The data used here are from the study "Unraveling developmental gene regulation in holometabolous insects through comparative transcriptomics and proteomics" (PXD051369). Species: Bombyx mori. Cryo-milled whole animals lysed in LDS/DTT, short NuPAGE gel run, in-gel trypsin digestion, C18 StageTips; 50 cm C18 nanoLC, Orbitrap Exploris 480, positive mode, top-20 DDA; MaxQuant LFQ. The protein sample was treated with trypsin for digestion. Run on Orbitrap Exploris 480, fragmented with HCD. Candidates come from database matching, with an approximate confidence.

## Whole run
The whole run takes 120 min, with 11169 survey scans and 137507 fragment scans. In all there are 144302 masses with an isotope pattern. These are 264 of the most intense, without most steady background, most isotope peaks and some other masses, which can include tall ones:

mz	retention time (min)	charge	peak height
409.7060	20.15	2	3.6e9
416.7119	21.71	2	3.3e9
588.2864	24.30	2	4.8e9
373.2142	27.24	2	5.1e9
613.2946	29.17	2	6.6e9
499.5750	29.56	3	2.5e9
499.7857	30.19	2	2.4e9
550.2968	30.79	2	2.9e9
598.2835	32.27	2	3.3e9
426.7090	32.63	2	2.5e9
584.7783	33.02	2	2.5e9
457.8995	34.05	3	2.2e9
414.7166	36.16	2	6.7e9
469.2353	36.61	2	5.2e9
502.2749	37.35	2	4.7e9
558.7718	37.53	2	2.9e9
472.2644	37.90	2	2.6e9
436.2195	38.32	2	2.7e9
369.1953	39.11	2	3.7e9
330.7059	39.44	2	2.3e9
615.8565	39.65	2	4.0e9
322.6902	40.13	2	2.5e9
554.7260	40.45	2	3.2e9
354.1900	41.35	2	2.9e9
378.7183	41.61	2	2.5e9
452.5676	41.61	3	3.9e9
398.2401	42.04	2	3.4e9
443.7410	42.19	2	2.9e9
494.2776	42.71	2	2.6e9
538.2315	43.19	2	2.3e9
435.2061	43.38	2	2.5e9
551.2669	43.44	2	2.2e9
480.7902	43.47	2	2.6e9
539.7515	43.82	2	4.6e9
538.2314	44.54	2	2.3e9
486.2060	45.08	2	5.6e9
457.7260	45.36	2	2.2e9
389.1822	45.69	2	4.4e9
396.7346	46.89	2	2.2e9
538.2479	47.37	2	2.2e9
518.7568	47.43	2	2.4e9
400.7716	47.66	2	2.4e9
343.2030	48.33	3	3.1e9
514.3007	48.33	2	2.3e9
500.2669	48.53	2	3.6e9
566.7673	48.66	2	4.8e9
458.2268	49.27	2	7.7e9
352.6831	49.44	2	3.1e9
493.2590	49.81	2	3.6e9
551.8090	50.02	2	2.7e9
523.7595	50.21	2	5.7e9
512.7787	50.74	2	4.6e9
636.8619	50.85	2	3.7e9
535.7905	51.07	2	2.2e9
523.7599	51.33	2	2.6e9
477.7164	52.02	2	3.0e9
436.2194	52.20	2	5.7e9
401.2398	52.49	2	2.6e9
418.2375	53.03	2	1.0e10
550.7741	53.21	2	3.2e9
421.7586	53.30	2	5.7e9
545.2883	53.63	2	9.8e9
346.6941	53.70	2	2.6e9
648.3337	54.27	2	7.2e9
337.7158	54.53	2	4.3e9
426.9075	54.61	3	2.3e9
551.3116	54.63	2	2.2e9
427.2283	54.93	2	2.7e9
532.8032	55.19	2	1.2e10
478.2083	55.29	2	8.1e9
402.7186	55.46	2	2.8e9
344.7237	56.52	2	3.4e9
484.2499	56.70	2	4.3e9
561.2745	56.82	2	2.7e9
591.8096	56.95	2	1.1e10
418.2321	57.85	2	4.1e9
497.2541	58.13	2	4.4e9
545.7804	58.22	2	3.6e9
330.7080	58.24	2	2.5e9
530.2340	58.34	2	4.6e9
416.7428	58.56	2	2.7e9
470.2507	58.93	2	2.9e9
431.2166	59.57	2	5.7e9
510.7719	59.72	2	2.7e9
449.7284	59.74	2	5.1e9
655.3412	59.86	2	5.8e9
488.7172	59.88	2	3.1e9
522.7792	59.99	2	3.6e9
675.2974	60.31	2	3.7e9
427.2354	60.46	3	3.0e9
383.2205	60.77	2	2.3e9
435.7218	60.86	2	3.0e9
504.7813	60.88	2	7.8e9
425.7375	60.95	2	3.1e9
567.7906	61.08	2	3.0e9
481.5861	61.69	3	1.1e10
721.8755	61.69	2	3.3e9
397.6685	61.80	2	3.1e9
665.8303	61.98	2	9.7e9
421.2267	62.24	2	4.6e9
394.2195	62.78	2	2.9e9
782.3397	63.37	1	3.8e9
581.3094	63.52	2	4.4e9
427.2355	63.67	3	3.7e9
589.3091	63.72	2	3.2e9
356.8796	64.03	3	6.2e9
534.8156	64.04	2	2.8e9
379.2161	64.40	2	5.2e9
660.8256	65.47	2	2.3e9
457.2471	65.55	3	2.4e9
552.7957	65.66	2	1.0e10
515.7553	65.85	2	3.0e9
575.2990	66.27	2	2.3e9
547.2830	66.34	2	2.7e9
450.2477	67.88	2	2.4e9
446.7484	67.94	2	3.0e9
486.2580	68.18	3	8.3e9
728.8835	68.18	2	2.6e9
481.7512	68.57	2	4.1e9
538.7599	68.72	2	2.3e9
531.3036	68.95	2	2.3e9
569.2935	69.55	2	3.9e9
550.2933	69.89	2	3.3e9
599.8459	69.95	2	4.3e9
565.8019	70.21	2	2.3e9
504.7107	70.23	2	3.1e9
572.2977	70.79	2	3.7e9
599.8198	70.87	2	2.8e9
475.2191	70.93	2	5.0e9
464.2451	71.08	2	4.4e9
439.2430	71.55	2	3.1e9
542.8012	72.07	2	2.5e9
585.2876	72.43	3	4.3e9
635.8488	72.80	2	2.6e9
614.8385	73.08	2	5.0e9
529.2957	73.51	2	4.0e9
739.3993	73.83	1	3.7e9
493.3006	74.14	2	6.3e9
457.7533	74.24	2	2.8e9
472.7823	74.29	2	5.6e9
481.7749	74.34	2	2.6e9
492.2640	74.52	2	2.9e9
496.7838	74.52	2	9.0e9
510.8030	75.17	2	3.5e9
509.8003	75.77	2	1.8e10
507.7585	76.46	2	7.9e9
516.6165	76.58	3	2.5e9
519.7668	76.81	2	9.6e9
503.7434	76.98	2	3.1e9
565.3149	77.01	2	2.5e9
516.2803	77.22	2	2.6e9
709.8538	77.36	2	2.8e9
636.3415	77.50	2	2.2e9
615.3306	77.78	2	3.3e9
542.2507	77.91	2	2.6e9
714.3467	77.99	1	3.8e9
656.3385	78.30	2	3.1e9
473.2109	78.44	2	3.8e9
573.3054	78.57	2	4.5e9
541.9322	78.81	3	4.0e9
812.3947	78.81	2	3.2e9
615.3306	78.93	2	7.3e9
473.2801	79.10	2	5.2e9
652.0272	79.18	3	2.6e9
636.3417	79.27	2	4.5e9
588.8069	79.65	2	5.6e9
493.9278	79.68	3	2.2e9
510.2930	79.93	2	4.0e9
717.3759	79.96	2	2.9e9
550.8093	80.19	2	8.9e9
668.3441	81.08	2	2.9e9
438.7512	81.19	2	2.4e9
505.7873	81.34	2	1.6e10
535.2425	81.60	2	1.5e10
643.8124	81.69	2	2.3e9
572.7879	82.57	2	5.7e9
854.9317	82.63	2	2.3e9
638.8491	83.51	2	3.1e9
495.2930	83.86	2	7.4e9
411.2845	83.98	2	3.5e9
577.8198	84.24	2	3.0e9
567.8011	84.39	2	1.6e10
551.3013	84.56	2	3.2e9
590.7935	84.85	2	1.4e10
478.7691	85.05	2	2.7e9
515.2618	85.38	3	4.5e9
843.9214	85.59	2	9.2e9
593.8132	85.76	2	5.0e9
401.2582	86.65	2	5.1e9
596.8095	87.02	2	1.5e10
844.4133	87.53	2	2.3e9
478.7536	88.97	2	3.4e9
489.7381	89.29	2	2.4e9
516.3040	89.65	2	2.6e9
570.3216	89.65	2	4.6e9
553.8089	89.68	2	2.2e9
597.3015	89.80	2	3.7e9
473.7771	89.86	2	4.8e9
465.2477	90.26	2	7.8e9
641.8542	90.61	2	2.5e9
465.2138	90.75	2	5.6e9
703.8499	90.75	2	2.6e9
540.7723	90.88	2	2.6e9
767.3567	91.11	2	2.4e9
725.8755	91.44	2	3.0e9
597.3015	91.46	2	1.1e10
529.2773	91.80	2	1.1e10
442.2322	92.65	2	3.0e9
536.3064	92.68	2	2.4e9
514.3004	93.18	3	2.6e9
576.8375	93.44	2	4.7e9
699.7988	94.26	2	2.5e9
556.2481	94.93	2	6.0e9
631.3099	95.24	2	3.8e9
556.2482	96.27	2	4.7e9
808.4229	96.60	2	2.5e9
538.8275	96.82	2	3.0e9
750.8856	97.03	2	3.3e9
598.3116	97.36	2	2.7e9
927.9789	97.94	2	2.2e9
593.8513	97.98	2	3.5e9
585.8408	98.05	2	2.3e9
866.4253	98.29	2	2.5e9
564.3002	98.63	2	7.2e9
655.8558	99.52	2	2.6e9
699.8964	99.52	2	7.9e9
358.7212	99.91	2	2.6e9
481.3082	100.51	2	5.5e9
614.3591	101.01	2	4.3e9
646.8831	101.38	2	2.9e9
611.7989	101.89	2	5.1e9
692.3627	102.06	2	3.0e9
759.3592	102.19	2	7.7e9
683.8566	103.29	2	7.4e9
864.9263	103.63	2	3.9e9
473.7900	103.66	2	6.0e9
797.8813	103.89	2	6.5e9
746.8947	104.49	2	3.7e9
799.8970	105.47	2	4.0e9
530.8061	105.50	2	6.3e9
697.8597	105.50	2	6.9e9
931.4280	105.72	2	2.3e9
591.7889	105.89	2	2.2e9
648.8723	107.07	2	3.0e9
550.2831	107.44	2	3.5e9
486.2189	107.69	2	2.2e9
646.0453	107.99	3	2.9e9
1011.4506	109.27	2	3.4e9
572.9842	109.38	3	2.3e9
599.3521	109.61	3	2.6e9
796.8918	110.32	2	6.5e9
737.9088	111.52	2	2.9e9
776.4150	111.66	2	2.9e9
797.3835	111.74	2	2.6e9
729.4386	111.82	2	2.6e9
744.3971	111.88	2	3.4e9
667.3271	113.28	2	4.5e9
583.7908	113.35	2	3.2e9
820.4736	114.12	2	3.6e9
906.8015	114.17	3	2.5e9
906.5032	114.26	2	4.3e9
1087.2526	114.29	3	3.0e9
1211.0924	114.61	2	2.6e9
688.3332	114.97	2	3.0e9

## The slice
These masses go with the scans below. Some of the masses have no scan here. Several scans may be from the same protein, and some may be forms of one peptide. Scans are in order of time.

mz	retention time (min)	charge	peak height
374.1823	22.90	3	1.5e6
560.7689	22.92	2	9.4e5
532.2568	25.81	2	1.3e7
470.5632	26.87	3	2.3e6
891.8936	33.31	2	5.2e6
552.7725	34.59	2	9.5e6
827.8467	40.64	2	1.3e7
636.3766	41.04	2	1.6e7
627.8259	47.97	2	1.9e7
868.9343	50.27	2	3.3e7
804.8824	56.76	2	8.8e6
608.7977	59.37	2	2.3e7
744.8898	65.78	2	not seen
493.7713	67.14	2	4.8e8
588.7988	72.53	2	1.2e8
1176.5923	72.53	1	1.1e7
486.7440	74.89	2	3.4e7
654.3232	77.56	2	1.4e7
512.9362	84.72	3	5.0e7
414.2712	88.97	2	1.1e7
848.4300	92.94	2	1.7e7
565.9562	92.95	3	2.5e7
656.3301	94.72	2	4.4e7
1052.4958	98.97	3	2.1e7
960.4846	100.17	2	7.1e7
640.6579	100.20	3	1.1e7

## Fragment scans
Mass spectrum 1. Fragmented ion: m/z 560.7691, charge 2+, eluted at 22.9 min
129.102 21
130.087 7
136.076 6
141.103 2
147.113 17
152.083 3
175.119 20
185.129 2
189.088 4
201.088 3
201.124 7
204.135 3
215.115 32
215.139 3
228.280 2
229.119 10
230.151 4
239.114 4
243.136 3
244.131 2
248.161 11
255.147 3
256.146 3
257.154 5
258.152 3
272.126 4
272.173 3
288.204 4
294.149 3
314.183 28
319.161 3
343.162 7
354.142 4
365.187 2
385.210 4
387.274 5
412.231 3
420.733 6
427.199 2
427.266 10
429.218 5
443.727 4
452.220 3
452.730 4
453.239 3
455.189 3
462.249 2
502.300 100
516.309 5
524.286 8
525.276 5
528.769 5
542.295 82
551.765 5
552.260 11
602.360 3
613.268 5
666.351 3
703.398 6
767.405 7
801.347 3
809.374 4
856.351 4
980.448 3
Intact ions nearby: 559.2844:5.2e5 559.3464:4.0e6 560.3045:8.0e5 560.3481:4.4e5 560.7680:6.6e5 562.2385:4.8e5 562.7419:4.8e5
First choice: DTHTTISAM[+15.9949]K - very likely
Peak identities: y1-H2O 129.102, y1-NH3 130.087, y1 147.113, a2 189.088, y2-CH4SO 230.151, y2 294.149, b3 354.142, y3 365.187, y8-CH4SO²⁺ 420.733, y8-H2O²⁺ 443.727, y4 452.220, y8²⁺ 452.730, b4 455.189, precursor-CH4SO²⁺ 528.769, precursor-H2O²⁺ 551.765, precursor-NH3²⁺ 552.260, y6 666.351, y7-CH4SO 703.398, y7 767.405, b8-H2O 809.374

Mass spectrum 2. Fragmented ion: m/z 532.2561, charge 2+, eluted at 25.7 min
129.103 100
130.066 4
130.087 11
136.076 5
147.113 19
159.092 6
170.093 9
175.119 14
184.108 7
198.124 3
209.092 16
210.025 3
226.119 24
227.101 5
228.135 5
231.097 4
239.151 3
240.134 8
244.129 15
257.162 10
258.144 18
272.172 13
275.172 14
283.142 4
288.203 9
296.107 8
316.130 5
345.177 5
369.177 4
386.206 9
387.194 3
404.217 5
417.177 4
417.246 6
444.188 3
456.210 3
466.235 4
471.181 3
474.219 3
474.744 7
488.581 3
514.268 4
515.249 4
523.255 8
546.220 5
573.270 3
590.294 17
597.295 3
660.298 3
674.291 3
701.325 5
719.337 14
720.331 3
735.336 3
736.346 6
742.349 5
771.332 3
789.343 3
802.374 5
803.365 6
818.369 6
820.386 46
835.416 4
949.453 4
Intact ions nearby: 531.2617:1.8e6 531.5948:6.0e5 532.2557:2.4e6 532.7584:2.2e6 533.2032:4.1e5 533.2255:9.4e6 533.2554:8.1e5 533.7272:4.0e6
First choice: DKTEWEQK - near certain
Peak identities: y1-H2O 129.103, y1-NH3 130.087, y1 147.113, imm. W 159.092, b2-H2O 226.119, b2-NH3 227.101, internal-TE 231.097, b2 244.129, y2-H2O 257.162, y2-NH3 258.144, y2 275.172, internal-EW 316.130, b3 345.177, y3-H2O 386.206, y3 404.217, internal-TEW 417.177, internal-WEQ 444.188, b4-H2O 456.210, y7-NH3²⁺ 466.235, b4 474.219, y7²⁺ 474.744, precursor-H2O²⁺ 523.255, internal-TEWE 546.220, y4-NH3 573.270, y4 590.294, b5 660.298, y5-H2O 701.325, y5 719.337, b6-H2O 771.332, b6 789.343, y6-H2O 802.374, y6-NH3 803.365, y6 820.386

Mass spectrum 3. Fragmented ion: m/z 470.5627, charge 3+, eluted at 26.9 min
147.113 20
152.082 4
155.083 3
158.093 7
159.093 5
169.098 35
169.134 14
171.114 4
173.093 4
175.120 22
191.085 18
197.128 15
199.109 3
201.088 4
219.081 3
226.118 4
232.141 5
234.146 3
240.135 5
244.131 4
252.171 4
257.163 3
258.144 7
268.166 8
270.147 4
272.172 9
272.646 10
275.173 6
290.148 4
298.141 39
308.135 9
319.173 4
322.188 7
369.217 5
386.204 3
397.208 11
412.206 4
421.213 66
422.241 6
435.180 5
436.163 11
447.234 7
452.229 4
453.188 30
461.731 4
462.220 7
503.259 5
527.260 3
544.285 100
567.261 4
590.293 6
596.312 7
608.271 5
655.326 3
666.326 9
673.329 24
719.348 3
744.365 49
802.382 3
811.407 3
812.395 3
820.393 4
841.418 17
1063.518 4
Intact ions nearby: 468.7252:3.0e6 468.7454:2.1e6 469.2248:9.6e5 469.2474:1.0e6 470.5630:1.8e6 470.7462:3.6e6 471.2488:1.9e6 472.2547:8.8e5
Relative to scan 2, the neutral mass is about 346.17 Da heavier. The peaks in common include scan 2's y1, y2 and y5. Moved by the same mass: scan 2's b2 to 590.293 (b5 here), b4 to 820.393 (b7 here).
First choice: SMKDKTEWEQK - near certain
Peak identities: y1 147.113, imm. W 159.093, a2 191.085, b2 219.081, y2-H2O 257.163, y2-NH3 258.144, y2 275.173, y3-H2O 386.204, b5 590.293, y9²⁺ 596.312, b6-H2O 673.329, y5 719.348, b7-H2O 802.382, b7 820.393, y8 1063.518
Another precursor seems to contribute: VPAEPGAGSR (2+, m/z 470.75): y1 175.120, b2 197.128, b3 268.166, y3 319.173, b4 397.208, y5 447.234, y6 544.285, y8 744.365, y9 841.418

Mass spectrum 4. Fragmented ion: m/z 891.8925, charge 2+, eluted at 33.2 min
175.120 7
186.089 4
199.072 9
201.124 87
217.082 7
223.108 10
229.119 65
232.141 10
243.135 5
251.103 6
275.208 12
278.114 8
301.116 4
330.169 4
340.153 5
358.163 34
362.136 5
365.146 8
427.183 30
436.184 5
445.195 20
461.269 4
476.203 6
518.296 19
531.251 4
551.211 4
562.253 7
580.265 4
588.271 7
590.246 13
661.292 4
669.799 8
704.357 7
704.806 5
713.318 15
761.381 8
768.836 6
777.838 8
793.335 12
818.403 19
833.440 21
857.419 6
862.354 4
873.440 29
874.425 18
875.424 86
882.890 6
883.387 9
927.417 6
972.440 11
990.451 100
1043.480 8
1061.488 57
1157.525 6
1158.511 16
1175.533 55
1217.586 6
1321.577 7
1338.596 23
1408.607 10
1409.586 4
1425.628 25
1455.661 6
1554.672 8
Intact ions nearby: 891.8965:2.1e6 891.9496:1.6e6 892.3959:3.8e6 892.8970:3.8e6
First choice: DLESYNAN[+0.9840]GGGGEGGEKK - near certain
Peak identities: internal-NA 186.089, internal-ES-H2O 199.072, a2 201.124, internal-ES 217.082, internal-SY-CO 223.108, b2 229.119, internal-LE 243.135, internal-SY 251.103, y2 275.208, internal-YN 278.114, internal-NAN[+0.9840] 301.116, a3 330.169, b3-H2O 340.153, b3 358.163, internal-SYN 365.146, b4-H2O 427.183, internal-SYNA 436.184, b4 445.195, y4 461.269, y5 518.296, y12²⁺ 531.251, y13²⁺ 588.271, b5-H2O 590.246, y14-NH3²⁺ 661.292, y14²⁺ 669.799, y7 704.357, y15-NH3²⁺ 704.806, y15²⁺ 713.318, y8 761.381, y16-H2O²⁺ 768.836, y16²⁺ 777.838, b7 793.335, y9 818.403, y10-H2O 857.419, y10 875.424, precursor-H2O²⁺ 882.890, precursor-NH3²⁺ 883.387, y11-H2O 972.440, y11 990.451, y12-H2O 1043.480, y12 1061.488, y13-H2O 1157.525, y13-NH3 1158.511, y13 1175.533, y14-NH3 1321.577, y14 1338.596, y15-NH3 1408.607, y15 1425.628, y16 1554.672

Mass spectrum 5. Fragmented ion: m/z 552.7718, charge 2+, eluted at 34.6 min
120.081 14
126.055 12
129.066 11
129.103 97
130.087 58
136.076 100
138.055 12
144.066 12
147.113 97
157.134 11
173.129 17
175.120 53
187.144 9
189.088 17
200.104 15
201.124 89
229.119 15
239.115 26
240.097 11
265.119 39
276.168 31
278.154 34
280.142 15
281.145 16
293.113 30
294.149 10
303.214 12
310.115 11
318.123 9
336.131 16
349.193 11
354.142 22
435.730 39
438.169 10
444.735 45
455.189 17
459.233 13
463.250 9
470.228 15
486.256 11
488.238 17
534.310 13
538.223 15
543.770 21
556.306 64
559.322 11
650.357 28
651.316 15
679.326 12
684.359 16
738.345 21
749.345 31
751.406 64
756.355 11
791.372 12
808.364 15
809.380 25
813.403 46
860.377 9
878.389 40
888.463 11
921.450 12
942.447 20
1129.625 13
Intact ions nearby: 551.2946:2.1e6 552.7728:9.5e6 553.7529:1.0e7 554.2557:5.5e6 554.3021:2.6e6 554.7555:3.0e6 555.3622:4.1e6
Compared with scan 1, this peptide measures about 15.99 Da lighter. Shared peaks include that scan's b3, b4 and y1. Shifted by that mass, divided by the ion's charge: scan 1's y2 to 278.154, y3 to 349.193, y6 to 650.357, y7 to 751.406, y8²⁺ to 444.735.
First choice: DTHTTISAMK - near certain
Peak identities: y1-H2O 129.103, y1-NH3 130.087, y1 147.113, a2 189.088, y2 278.154, b3-H2O 336.131, y3 349.193, b3 354.142, y8-H2O²⁺ 435.730, y8²⁺ 444.735, b4 455.189, y9-H2O²⁺ 486.256, b5-H2O 538.223, precursor-H2O²⁺ 543.770, y6 650.357, b6-H2O 651.316, b7-H2O 738.345, y7 751.406, b7 756.355, b8-H2O 809.380, y8 888.463

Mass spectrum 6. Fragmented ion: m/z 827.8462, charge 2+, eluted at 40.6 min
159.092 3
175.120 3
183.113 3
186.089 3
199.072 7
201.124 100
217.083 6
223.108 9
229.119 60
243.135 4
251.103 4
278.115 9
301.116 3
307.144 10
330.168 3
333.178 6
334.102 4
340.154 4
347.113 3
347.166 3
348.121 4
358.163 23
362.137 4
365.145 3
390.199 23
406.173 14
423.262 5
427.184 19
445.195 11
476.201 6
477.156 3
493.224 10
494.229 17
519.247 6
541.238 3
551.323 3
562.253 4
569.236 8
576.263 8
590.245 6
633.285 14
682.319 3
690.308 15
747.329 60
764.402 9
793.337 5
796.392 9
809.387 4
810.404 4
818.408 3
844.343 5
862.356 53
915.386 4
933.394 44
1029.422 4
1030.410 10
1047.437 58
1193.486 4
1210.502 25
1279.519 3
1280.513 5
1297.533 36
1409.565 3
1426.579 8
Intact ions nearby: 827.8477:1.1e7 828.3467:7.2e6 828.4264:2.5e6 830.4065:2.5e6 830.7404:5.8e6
Relative to scan 4, this peptide measures about 128.09 Da lighter. Shared peaks include scan 4's b2, b3, b4 and b7. Moved by the same mass: that scan's y4 to 333.178 (y3 here), y5 to 390.199 (y4 here), y7 to 576.263 (y6 here), y8 to 633.285 (y7 here), y9 to 690.308 (y8 here).
First choice: DLESYNAN[+0.9840]GGGGEGGEK - near certain
Peak identities: internal-NA 186.089, internal-ES-H2O 199.072, a2 201.124, internal-ES 217.083, internal-SY-CO 223.108, b2 229.119, internal-LE 243.135, internal-SY 251.103, internal-YN 278.115, internal-NAN[+0.9840] 301.116, a3 330.168, y3 333.178, b3-H2O 340.154, b3 358.163, internal-SYN 365.145, y4 390.199, b4-H2O 427.184, b4 445.195, y5 519.247, y6 576.263, b5-H2O 590.245, y7 633.285, y8 690.308, y9 747.329, b7 793.337, y10-H2O 844.343, y10 862.356, y11-H2O 915.386, y11 933.394, y12-H2O 1029.422, y12-NH3 1030.410, y12 1047.437, y13 1210.502, y14-H2O 1279.519, y14-NH3 1280.513, y14 1297.533, y15 1426.579

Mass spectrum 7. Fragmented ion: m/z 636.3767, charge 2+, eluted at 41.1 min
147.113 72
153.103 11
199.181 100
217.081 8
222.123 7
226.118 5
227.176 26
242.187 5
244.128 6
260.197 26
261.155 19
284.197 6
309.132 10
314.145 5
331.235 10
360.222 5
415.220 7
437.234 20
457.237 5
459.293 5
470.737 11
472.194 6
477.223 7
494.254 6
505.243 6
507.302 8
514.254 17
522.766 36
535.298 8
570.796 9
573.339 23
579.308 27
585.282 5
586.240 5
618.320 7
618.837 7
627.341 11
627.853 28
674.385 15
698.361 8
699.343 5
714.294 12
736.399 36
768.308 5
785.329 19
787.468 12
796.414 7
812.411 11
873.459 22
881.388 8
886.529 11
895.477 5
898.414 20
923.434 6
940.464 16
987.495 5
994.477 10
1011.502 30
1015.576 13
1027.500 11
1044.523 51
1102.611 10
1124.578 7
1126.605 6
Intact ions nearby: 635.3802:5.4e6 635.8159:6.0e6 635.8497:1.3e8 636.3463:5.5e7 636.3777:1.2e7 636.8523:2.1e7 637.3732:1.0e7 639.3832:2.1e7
First choice: not identified
A peptide near this m/z would explain some peaks: LIGNHYNQALK (2+, m/z 635.85): y1 147.113, b2 227.176, y2 260.197, b3 284.197, y3 331.235, y4 459.293, b5 535.298, y5 573.339, b6 698.361, y6 736.399, b7 812.411, y7 873.459, b8 940.464, y8 987.495, b9 1011.502, y9 1044.523, b10 1124.578

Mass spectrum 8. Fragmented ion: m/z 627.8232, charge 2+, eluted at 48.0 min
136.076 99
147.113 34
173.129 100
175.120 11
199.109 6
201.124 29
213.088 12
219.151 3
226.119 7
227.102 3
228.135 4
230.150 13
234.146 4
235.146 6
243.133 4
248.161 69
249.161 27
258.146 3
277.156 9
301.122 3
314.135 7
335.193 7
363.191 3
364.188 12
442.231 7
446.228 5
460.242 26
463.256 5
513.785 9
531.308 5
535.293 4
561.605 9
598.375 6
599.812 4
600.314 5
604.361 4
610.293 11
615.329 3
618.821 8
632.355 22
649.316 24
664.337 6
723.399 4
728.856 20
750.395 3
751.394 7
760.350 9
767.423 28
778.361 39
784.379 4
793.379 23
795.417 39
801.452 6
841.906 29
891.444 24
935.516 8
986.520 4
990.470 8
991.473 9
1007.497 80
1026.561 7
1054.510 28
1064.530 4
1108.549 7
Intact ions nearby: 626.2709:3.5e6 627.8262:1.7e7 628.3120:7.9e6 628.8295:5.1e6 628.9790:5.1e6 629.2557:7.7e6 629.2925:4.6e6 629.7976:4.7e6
First choice: RLFNTYPDTK - very likely
Peak identities: imm. Y 136.076, y1 147.113, internal-PD 213.088, y2-H2O 230.150, y2 248.161, internal-PDT 314.135, y3 363.191, y4-H2O 442.231, y4 460.242, b4 531.308, a5 604.361, b5-NH3 615.329, precursor-H2O²⁺ 618.821, b5 632.355, a6 767.423, b6 795.417, b8-NH3 990.470, b8-NH3 iso1 991.473, b8 1007.497, b9 1108.549

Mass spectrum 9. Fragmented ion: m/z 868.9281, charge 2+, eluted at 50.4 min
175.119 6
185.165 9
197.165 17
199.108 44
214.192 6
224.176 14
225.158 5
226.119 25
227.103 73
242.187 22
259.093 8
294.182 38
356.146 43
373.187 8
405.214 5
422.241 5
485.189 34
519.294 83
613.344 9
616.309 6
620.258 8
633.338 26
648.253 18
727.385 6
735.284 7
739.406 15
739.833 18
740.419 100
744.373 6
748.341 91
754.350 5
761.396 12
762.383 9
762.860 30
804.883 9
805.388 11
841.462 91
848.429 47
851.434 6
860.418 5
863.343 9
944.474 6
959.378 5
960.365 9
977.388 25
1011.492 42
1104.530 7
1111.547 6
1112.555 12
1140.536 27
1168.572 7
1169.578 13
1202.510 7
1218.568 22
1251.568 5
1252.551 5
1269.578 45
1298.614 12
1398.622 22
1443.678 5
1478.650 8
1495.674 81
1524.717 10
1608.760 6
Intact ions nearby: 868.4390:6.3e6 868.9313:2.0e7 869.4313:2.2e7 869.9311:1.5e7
First choice: KLPEEEYSQNPQFK - near certain
Peak identities: internal-PE-CO 199.108, a2 214.192, b2-H2O 224.176, b2-NH3 225.158, internal-PQ 226.119, internal-PE 227.103, b2 242.187, internal-EE 259.093, y2 294.182, internal-PEE 356.146, internal-PQF 373.187, y3-NH3 405.214, y3 422.241, internal-PEEE 485.189, y4 519.294, y5-NH3 616.309, y5 633.338, internal-PEEEY 648.253, internal-PEEEYS 735.284, y12-NH3²⁺ 739.833, y6-NH3 744.373, y12²⁺ 748.341, y6 761.396, y13²⁺ 804.883, y13²⁺ iso1 805.388, y7 848.429, precursor-NH3²⁺ 860.418, y8 1011.492, b9 1104.530, y9 1140.536, b10 1218.568, y10-H2O 1251.568, y10-NH3 1252.551, y10 1269.578, y11 1398.622, b12 1443.678, y12-NH3 1478.650, y12 1495.674, y13 1608.760

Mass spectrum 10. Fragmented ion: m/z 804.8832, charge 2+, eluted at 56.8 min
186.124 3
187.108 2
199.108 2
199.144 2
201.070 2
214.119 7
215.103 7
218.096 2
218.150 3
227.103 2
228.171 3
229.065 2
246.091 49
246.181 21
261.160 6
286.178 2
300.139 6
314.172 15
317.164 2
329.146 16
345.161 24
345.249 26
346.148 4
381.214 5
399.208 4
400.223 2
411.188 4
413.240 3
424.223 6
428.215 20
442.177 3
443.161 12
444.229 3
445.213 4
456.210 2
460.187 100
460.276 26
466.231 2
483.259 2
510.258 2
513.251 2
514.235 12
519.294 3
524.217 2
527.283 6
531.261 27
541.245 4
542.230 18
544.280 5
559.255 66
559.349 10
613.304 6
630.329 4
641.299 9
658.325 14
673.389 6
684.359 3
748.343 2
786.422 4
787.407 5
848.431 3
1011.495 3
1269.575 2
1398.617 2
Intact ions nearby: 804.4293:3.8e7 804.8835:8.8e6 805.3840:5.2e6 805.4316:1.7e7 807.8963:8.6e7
Compared with scan 9, the neutral mass is about 128.09 Da lighter. Shared peaks include scan 9's y4, y7, y8, y10, y11 and y12²⁺.
First choice: LPEEEYSQNPQFK - very likely
Peak identities: y4 519.294, y12²⁺ 748.343, y7 848.431, y8 1011.495, y10 1269.575, y11 1398.617

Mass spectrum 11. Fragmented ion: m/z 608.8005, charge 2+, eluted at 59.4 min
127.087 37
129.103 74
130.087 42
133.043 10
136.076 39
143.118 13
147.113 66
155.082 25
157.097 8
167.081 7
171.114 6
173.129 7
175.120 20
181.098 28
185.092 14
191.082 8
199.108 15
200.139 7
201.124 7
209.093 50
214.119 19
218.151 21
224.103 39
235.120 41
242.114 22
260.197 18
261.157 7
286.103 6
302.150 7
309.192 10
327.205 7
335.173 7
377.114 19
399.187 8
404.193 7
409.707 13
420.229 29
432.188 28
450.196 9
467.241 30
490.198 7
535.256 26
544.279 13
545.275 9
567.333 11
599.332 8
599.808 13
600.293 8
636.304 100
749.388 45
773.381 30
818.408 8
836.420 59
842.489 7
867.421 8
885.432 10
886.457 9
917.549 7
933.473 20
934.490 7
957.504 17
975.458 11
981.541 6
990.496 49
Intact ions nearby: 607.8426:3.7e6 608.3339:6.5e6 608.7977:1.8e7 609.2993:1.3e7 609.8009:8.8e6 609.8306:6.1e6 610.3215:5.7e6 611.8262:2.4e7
First choice: EPGPSITDC[+57.0215]IK - near certain
Peak identities: internal-PG-CO 127.087, y1-H2O 129.103, y1-NH3 130.087, imm. C(cam) 133.043, y1 147.113, internal-PG 155.082, internal-PS-CO 157.097, internal-PS-H2O 167.081, internal-SI-CO 173.129, internal-PS 185.092, a2 199.108, internal-SI 201.124, b2-H2O 209.093, internal-GPS-H2O 224.103, internal-GPS 242.114, y2 260.197, internal-TDC[+57.0215] 377.114, y7-H2O²⁺ 409.707, y3 420.229, b5-H2O 450.196, y8²⁺ 467.241, internal-ITDC[+57.0215] 490.198, y4 535.256, y10²⁺ 544.279, y5 636.304, y6 749.388, y7-H2O 818.408, y7 836.420, y8 933.473, y9 990.496

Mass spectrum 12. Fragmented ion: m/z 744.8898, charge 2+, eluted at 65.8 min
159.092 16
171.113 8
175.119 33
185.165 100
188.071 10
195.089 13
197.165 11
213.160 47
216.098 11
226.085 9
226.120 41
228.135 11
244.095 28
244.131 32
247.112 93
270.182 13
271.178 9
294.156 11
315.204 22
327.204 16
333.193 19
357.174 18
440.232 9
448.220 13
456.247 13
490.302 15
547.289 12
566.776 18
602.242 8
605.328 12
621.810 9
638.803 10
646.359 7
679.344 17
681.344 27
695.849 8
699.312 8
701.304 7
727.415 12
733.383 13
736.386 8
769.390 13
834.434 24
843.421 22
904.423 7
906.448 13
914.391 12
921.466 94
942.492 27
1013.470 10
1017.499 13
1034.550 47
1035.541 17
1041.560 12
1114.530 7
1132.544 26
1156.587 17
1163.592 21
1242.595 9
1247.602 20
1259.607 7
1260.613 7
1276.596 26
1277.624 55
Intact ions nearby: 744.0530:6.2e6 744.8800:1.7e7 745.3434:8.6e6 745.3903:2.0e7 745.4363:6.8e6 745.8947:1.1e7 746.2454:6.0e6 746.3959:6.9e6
First choice: KISDANDVVVDKW - very likely
Peak identities: imm. W 159.092, y2 333.193, y3 448.220, y4 547.289, y5 646.359, y6-H2O 727.415, b8 843.421, b9 942.492, b10 1041.560, b11 1156.587, y11 1247.602

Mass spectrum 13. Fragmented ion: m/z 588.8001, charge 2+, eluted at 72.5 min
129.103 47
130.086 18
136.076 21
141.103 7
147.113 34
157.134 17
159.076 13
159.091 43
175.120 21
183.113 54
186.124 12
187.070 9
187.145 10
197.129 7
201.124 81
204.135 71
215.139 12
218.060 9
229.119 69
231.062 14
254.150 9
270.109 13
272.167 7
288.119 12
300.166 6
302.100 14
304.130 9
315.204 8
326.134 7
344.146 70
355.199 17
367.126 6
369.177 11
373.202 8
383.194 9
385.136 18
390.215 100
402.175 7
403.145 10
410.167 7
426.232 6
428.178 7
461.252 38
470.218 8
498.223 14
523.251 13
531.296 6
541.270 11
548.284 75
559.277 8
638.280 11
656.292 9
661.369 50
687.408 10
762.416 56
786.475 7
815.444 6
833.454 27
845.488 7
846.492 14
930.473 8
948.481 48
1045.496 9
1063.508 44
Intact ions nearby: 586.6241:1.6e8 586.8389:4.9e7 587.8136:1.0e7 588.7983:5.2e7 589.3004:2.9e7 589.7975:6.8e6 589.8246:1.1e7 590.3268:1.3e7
First choice: LDDATLSAWGK - near certain
Peak identities: y1-H2O 129.103, y1-NH3 130.086, y1 147.113, internal-SA 159.076, imm. W 159.091, y2-H2O 186.124, internal-DA 187.070, internal-TL-CO 187.145, internal-TL-H2O 197.129, a2 201.124, y2 204.135, internal-TL 215.139, b2 229.119, internal-DD 231.062, internal-DAT-H2O 270.109, internal-DAT 288.119, internal-DDA 302.100, b3-H2O 326.134, b3 344.146, y7-NH3²⁺ 373.202, y3 390.215, internal-DDAT 403.145, y4 461.252, b5-H2O 498.223, y10-H2O²⁺ 523.251, y5 548.284, y6 661.369, y7 762.416, y8-H2O 815.444, y8 833.454, y9-H2O 930.473, y9 948.481, y10-H2O 1045.496, y10 1063.508

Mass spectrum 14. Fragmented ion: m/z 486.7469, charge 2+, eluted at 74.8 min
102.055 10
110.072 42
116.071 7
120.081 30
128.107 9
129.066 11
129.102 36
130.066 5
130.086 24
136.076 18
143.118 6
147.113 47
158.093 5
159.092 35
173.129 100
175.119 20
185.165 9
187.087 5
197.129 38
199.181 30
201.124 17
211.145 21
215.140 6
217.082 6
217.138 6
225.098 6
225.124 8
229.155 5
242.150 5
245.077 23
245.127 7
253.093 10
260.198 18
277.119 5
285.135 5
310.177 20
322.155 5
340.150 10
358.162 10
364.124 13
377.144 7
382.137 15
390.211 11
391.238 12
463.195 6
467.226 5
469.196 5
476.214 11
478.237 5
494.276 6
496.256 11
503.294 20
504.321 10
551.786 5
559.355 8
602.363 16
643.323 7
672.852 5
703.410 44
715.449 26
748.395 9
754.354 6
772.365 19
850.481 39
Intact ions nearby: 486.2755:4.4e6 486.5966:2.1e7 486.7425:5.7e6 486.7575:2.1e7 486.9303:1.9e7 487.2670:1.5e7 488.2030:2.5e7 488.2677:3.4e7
First choice: TVEFWYK - near certain
Peak identities: imm. E 102.055, imm. F 120.081, y1-H2O 129.102, y1-NH3 130.086, imm. Y 136.076, y1 147.113, imm. W 159.092, a2 173.129, b2 201.124, y2 310.177, internal-EFW 463.195, precursor-NH3²⁺ 478.237, y3 496.256, y4 643.323, y5-H2O 754.354, y5 772.365
Another precursor seems to contribute: LLEDHFTVLQSR (3+, m/z 486.60): y1 175.119, y3 390.211, y4 503.294, y5 602.363, y6 703.410, y7 850.481

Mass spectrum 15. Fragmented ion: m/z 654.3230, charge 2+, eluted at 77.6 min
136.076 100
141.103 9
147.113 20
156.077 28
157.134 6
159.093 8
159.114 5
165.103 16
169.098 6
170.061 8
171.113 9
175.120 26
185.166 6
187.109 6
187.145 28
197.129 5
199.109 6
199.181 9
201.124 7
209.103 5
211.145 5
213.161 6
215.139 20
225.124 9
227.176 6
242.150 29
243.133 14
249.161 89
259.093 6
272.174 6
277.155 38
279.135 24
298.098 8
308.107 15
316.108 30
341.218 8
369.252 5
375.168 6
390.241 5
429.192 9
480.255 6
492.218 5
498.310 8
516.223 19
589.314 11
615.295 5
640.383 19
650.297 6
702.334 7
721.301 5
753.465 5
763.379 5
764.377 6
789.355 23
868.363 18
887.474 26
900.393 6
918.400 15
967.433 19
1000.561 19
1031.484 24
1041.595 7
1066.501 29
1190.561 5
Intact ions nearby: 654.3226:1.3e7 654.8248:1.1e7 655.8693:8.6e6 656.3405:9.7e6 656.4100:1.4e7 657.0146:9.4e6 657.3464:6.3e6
First choice: LQVVFNDEMGR - near certain
Peak identities: y1 175.120, b2-NH3 225.124, b2 242.150, b3 341.218, y4 492.218, y6 721.301, y7 868.363, y8 967.433, y9 1066.501

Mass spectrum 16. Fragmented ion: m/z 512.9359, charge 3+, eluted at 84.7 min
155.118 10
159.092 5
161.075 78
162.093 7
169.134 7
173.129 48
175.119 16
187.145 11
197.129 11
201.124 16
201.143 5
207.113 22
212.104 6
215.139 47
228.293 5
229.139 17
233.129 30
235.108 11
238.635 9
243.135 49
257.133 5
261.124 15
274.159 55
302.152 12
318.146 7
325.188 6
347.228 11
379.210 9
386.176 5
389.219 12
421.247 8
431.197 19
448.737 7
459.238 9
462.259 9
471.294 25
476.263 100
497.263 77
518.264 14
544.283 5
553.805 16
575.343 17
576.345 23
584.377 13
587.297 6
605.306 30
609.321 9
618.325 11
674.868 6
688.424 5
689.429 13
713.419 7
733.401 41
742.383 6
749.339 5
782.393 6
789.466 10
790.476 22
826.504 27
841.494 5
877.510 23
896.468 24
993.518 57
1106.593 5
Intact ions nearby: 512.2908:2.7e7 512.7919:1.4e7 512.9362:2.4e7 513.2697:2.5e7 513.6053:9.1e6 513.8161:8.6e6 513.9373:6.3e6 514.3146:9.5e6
First choice: unidentified
A peptide near this m/z would explain some peaks: FSTIIDSLK (2+, m/z 512.29): b2 235.108, y3 347.228, y4 462.259, y5 575.343, y6 688.424, y7 789.466

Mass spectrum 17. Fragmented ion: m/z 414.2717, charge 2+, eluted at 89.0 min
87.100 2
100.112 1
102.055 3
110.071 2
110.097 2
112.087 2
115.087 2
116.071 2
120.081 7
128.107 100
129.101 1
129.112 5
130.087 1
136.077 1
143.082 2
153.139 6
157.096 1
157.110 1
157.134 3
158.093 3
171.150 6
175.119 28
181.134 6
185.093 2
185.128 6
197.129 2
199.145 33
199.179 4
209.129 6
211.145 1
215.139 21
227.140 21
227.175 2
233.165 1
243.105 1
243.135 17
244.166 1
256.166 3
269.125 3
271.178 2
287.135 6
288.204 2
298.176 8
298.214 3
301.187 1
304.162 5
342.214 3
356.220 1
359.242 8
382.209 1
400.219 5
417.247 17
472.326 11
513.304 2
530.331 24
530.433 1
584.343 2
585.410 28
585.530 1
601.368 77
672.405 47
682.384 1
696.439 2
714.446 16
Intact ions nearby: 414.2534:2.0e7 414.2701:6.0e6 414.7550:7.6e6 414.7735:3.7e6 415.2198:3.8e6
First choice: LELLALR - near certain
Peak identities: imm. E 102.055, imm. R-NH3 112.087, imm. R 129.112, y1-H2O 157.110, y1-NH3 158.093, y1 175.119, a2 215.139, b2 243.135, y2-NH3 271.178, y2 288.204, internal-LLA 298.214, y3-NH3 342.214, b3 356.220, y3 359.242, y4 472.326, y5 585.410, y6-H2O 696.439

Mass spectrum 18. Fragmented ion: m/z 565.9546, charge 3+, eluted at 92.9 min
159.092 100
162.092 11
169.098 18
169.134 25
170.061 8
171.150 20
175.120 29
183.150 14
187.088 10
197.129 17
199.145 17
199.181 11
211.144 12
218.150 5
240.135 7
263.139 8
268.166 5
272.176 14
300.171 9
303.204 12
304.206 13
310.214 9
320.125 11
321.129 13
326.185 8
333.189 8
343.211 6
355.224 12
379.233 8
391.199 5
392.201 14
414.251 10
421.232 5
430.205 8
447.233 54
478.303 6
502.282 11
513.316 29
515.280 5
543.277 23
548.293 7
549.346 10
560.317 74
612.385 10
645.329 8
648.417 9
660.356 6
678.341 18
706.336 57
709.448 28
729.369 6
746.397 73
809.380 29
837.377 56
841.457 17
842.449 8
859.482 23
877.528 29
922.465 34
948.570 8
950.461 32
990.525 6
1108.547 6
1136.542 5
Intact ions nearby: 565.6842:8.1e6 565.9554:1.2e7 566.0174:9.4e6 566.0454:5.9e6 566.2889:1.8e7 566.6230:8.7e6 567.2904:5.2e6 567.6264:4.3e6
First choice: RPMSAYMLWLNSAR - near certain
Peak identities: imm. W 159.092, y1 175.120, internal-LW-CO 272.176, internal-LW 300.171, y3 333.189, y4-NH3 430.205, y4 447.233, a5 515.280, b5 543.277, y5 560.317, a6 678.341, b6 706.336, y6-NH3 729.369, y6 746.397, a7 809.380, b7 837.377, y7-NH3 842.449, y7 859.482, a8 922.465, b8 950.461, y8 990.525, a9 1108.547, b9 1136.542
Another precursor seems to contribute: VVAPAPIVAPAPVVAPAR (3+, m/z 565.68): b2 199.145, y3 343.211, y5 513.316, y6 612.385, y9 877.528, y10 948.570

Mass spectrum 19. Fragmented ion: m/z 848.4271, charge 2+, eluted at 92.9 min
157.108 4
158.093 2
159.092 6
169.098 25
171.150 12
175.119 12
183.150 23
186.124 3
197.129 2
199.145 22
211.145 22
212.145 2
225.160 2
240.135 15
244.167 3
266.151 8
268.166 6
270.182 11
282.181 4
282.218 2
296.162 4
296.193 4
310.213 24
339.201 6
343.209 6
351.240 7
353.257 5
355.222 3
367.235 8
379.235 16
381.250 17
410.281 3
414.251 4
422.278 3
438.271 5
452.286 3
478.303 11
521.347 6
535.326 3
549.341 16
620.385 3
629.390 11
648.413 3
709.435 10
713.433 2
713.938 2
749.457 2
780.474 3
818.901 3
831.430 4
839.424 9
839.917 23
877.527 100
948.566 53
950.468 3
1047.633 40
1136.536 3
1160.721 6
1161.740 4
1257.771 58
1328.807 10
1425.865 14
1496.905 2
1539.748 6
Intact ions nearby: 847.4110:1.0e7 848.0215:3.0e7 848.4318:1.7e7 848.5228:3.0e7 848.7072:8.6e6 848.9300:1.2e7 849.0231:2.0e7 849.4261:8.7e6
Same neutral mass as scan 18, at another charge and at about the same time. Shared peaks include that scan's b8, b9 and y1.
First choice: RPMSAYMLWLNSAR - very likely
Peak identities: y1-H2O 157.108, y1-NH3 158.093, imm. W 159.092, y1 175.119, precursor-H2O²⁺ 839.424, precursor-NH3²⁺ 839.917, b8 950.468, b9 1136.536, y13 1539.748

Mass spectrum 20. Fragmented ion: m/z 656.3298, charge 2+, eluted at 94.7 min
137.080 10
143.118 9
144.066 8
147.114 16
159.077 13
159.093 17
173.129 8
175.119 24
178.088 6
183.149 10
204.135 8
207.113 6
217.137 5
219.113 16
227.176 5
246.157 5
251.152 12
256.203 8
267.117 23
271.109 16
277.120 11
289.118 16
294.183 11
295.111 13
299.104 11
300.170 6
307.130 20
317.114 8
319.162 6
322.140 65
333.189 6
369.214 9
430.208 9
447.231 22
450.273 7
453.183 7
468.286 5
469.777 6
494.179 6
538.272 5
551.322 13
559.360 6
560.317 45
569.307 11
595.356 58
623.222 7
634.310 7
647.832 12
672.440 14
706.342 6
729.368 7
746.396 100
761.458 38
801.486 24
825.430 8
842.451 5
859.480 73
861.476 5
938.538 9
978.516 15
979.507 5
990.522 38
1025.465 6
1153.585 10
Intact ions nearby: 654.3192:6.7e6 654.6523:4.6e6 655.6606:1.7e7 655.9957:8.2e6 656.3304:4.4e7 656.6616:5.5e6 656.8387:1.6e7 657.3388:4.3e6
Relative to scan 18, this peptide measures about 384.20 Da lighter. The peaks in common include that scan's y1, y3, y4, y5, y6, y7 and y8. Moved by the same mass: scan 18's b5 to 159.077 (b2 here), b6 to 322.140 (b3 here), b7 to 453.183 (b4 here).
First choice: SAYMLWLNSAR - near certain
Peak identities: b2 159.077, imm. W 159.093, y1 175.119, y2 246.157, internal-YM-CO 267.117, internal-YM 295.111, internal-LW 300.170, b3 322.140, y3 333.189, y4-NH3 430.208, y4 447.231, b4 453.183, y5 560.317, y6-NH3 729.368, y6 746.396, y7-NH3 842.451, y7 859.480, y8 990.522, y9 1153.585

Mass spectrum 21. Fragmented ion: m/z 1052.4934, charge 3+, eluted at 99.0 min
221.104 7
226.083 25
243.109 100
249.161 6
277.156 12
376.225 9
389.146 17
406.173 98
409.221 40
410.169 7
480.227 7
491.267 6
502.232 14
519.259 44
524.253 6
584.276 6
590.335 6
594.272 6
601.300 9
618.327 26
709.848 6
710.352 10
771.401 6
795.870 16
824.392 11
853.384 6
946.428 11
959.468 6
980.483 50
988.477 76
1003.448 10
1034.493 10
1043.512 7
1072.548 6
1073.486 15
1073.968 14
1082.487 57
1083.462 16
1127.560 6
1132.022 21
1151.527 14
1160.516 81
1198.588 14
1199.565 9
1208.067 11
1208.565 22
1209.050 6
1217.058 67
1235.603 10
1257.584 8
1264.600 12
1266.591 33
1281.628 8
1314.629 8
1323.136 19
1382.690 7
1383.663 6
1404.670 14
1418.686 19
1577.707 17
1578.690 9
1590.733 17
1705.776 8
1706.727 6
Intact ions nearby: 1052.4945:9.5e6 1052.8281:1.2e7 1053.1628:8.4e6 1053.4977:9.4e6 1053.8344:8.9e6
First choice: no peptide assigned

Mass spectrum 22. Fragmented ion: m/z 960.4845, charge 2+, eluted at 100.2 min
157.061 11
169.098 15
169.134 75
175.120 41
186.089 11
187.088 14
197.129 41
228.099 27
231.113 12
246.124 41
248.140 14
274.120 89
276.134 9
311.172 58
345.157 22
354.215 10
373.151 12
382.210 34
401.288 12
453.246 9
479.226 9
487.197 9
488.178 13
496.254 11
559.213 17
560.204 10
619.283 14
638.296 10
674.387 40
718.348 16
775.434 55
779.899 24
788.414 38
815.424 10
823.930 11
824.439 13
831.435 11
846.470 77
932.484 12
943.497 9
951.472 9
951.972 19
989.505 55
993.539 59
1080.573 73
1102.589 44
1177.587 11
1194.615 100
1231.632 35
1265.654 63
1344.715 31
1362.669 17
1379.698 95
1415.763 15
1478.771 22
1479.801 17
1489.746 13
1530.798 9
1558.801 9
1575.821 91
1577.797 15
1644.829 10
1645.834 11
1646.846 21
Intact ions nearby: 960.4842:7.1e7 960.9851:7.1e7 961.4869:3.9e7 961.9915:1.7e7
First choice: SWAPVNANSFATGSELLR - near certain
Peak identities: internal-AP 169.098, internal-PV-CO 169.134, y1 175.120, internal-NA 186.089, internal-PV 197.129, a2 246.124, b2 274.120, internal-PVN 311.172, b3 345.157, internal-APVN 382.210, y3 401.288, internal-PVNAN 496.254, b6-NH3 638.296, y6 674.387, y7 775.434, y15-NH3²⁺ 779.899, y15²⁺ 788.414, y16-NH3²⁺ 815.424, y16²⁺ 823.930, y16²⁺ iso1 824.439, y8 846.470, precursor-NH3²⁺ 951.972, y9 993.539, y10 1080.573, y11-NH3 1177.587, y11 1194.615, y12 1265.654, y13-NH3 1362.669, y13 1379.698, y14 1478.771, y15-NH3 1558.801, y15 1575.821, y16 1646.846

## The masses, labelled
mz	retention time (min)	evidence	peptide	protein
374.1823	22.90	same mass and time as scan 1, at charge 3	DTHTTISAM[+15.9949]K	Charged multivesicular body protein 5 (A0A8R1WN02)
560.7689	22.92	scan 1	DTHTTISAM[+15.9949]K	Charged multivesicular body protein 5 (A0A8R1WN02)
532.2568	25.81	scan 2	DKTEWEQK	Mobility group protein 1B (Q1HQ86)
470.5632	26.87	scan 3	SMKDKTEWEQK	Mobility group protein 1B (Q1HQ86)
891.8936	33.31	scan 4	DLESYNAN[+0.9840]GGGGEGGEKK	Mobility group protein 1B (Q1HQ86)
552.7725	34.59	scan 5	DTHTTISAMK	Charged multivesicular body protein 5 (A0A8R1WN02)
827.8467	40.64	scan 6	DLESYNAN[+0.9840]GGGGEGGEK	Mobility group protein 1B (Q1HQ86)
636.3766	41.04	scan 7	unknown	-
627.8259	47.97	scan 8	RLFNTYPDTK	Globin domain-containing protein (A0A8R2G945)
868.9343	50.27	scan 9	KLPEEEYSQNPQFK	Globin domain-containing protein (A0A8R2G945)
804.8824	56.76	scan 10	LPEEEYSQNPQFK	Globin domain-containing protein (A0A8R2G945)
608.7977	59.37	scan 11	EPGPSITDC[+57.0215]IK	Charged multivesicular body protein 5 (A0A8R1WN02)
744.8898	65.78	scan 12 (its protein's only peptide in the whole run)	KISDANDVVVDKW	Calcium-transporting ATPase (A0A8R2LYF0) (rests on one peptide)
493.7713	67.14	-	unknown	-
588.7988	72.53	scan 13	LDDATLSAWGK	Globin domain-containing protein (A0A8R2G945)
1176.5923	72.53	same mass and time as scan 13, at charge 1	LDDATLSAWGK	Globin domain-containing protein (A0A8R2G945)
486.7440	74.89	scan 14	TVEFWYK	Globin domain-containing protein (A0A8R2G945)
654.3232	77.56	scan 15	LQVVFNDEMGR	Protein-lysine N-methyltransferase SMYD4 (A0A8R2DL20)
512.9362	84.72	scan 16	unknown	-
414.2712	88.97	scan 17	LELLALR	Protein-lysine N-methyltransferase SMYD4 (A0A8R2DL20)
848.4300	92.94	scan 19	RPMSAYMLWLNSAR	Mobility group protein 1B (Q1HQ86)
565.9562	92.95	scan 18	RPMSAYMLWLNSAR	Mobility group protein 1B (Q1HQ86)
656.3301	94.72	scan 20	SAYMLWLNSAR	Mobility group protein 1B (Q1HQ86)
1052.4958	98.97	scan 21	unknown	-
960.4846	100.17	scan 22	SWAPVNANSFATGSELLR	Globin domain-containing protein (A0A8R2G945)
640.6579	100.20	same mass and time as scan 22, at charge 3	SWAPVNANSFATGSELLR	Globin domain-containing protein (A0A8R2G945)

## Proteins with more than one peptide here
- Scans 1, 5 and 11: 2 peptides of Charged multivesicular body protein 5 (A0A8R1WN02). These scans cover residues 12-22 and 101-110 of its 225 residues.
- Scans 2, 3, 4, 6, 18, 19 and 20: 6 peptides of Mobility group protein 1B (100101161, Q1HQ86). These scans cover residues 7-20, 45-55 and 66-83 of its 119 residues.
- Scans 8, 9, 10, 13, 14 and 22: 6 peptides of Globin domain-containing protein (100216496, A0A8R2G945). These scans cover residues 62-89, 97-110 and 171-188 of its 201 residues.
- Scans 15 and 17: 2 peptides of Protein-lysine N-methyltransferase SMYD4 (A0A8R2DL20). These scans cover residues 189-199 and 285-291 of its 605 residues.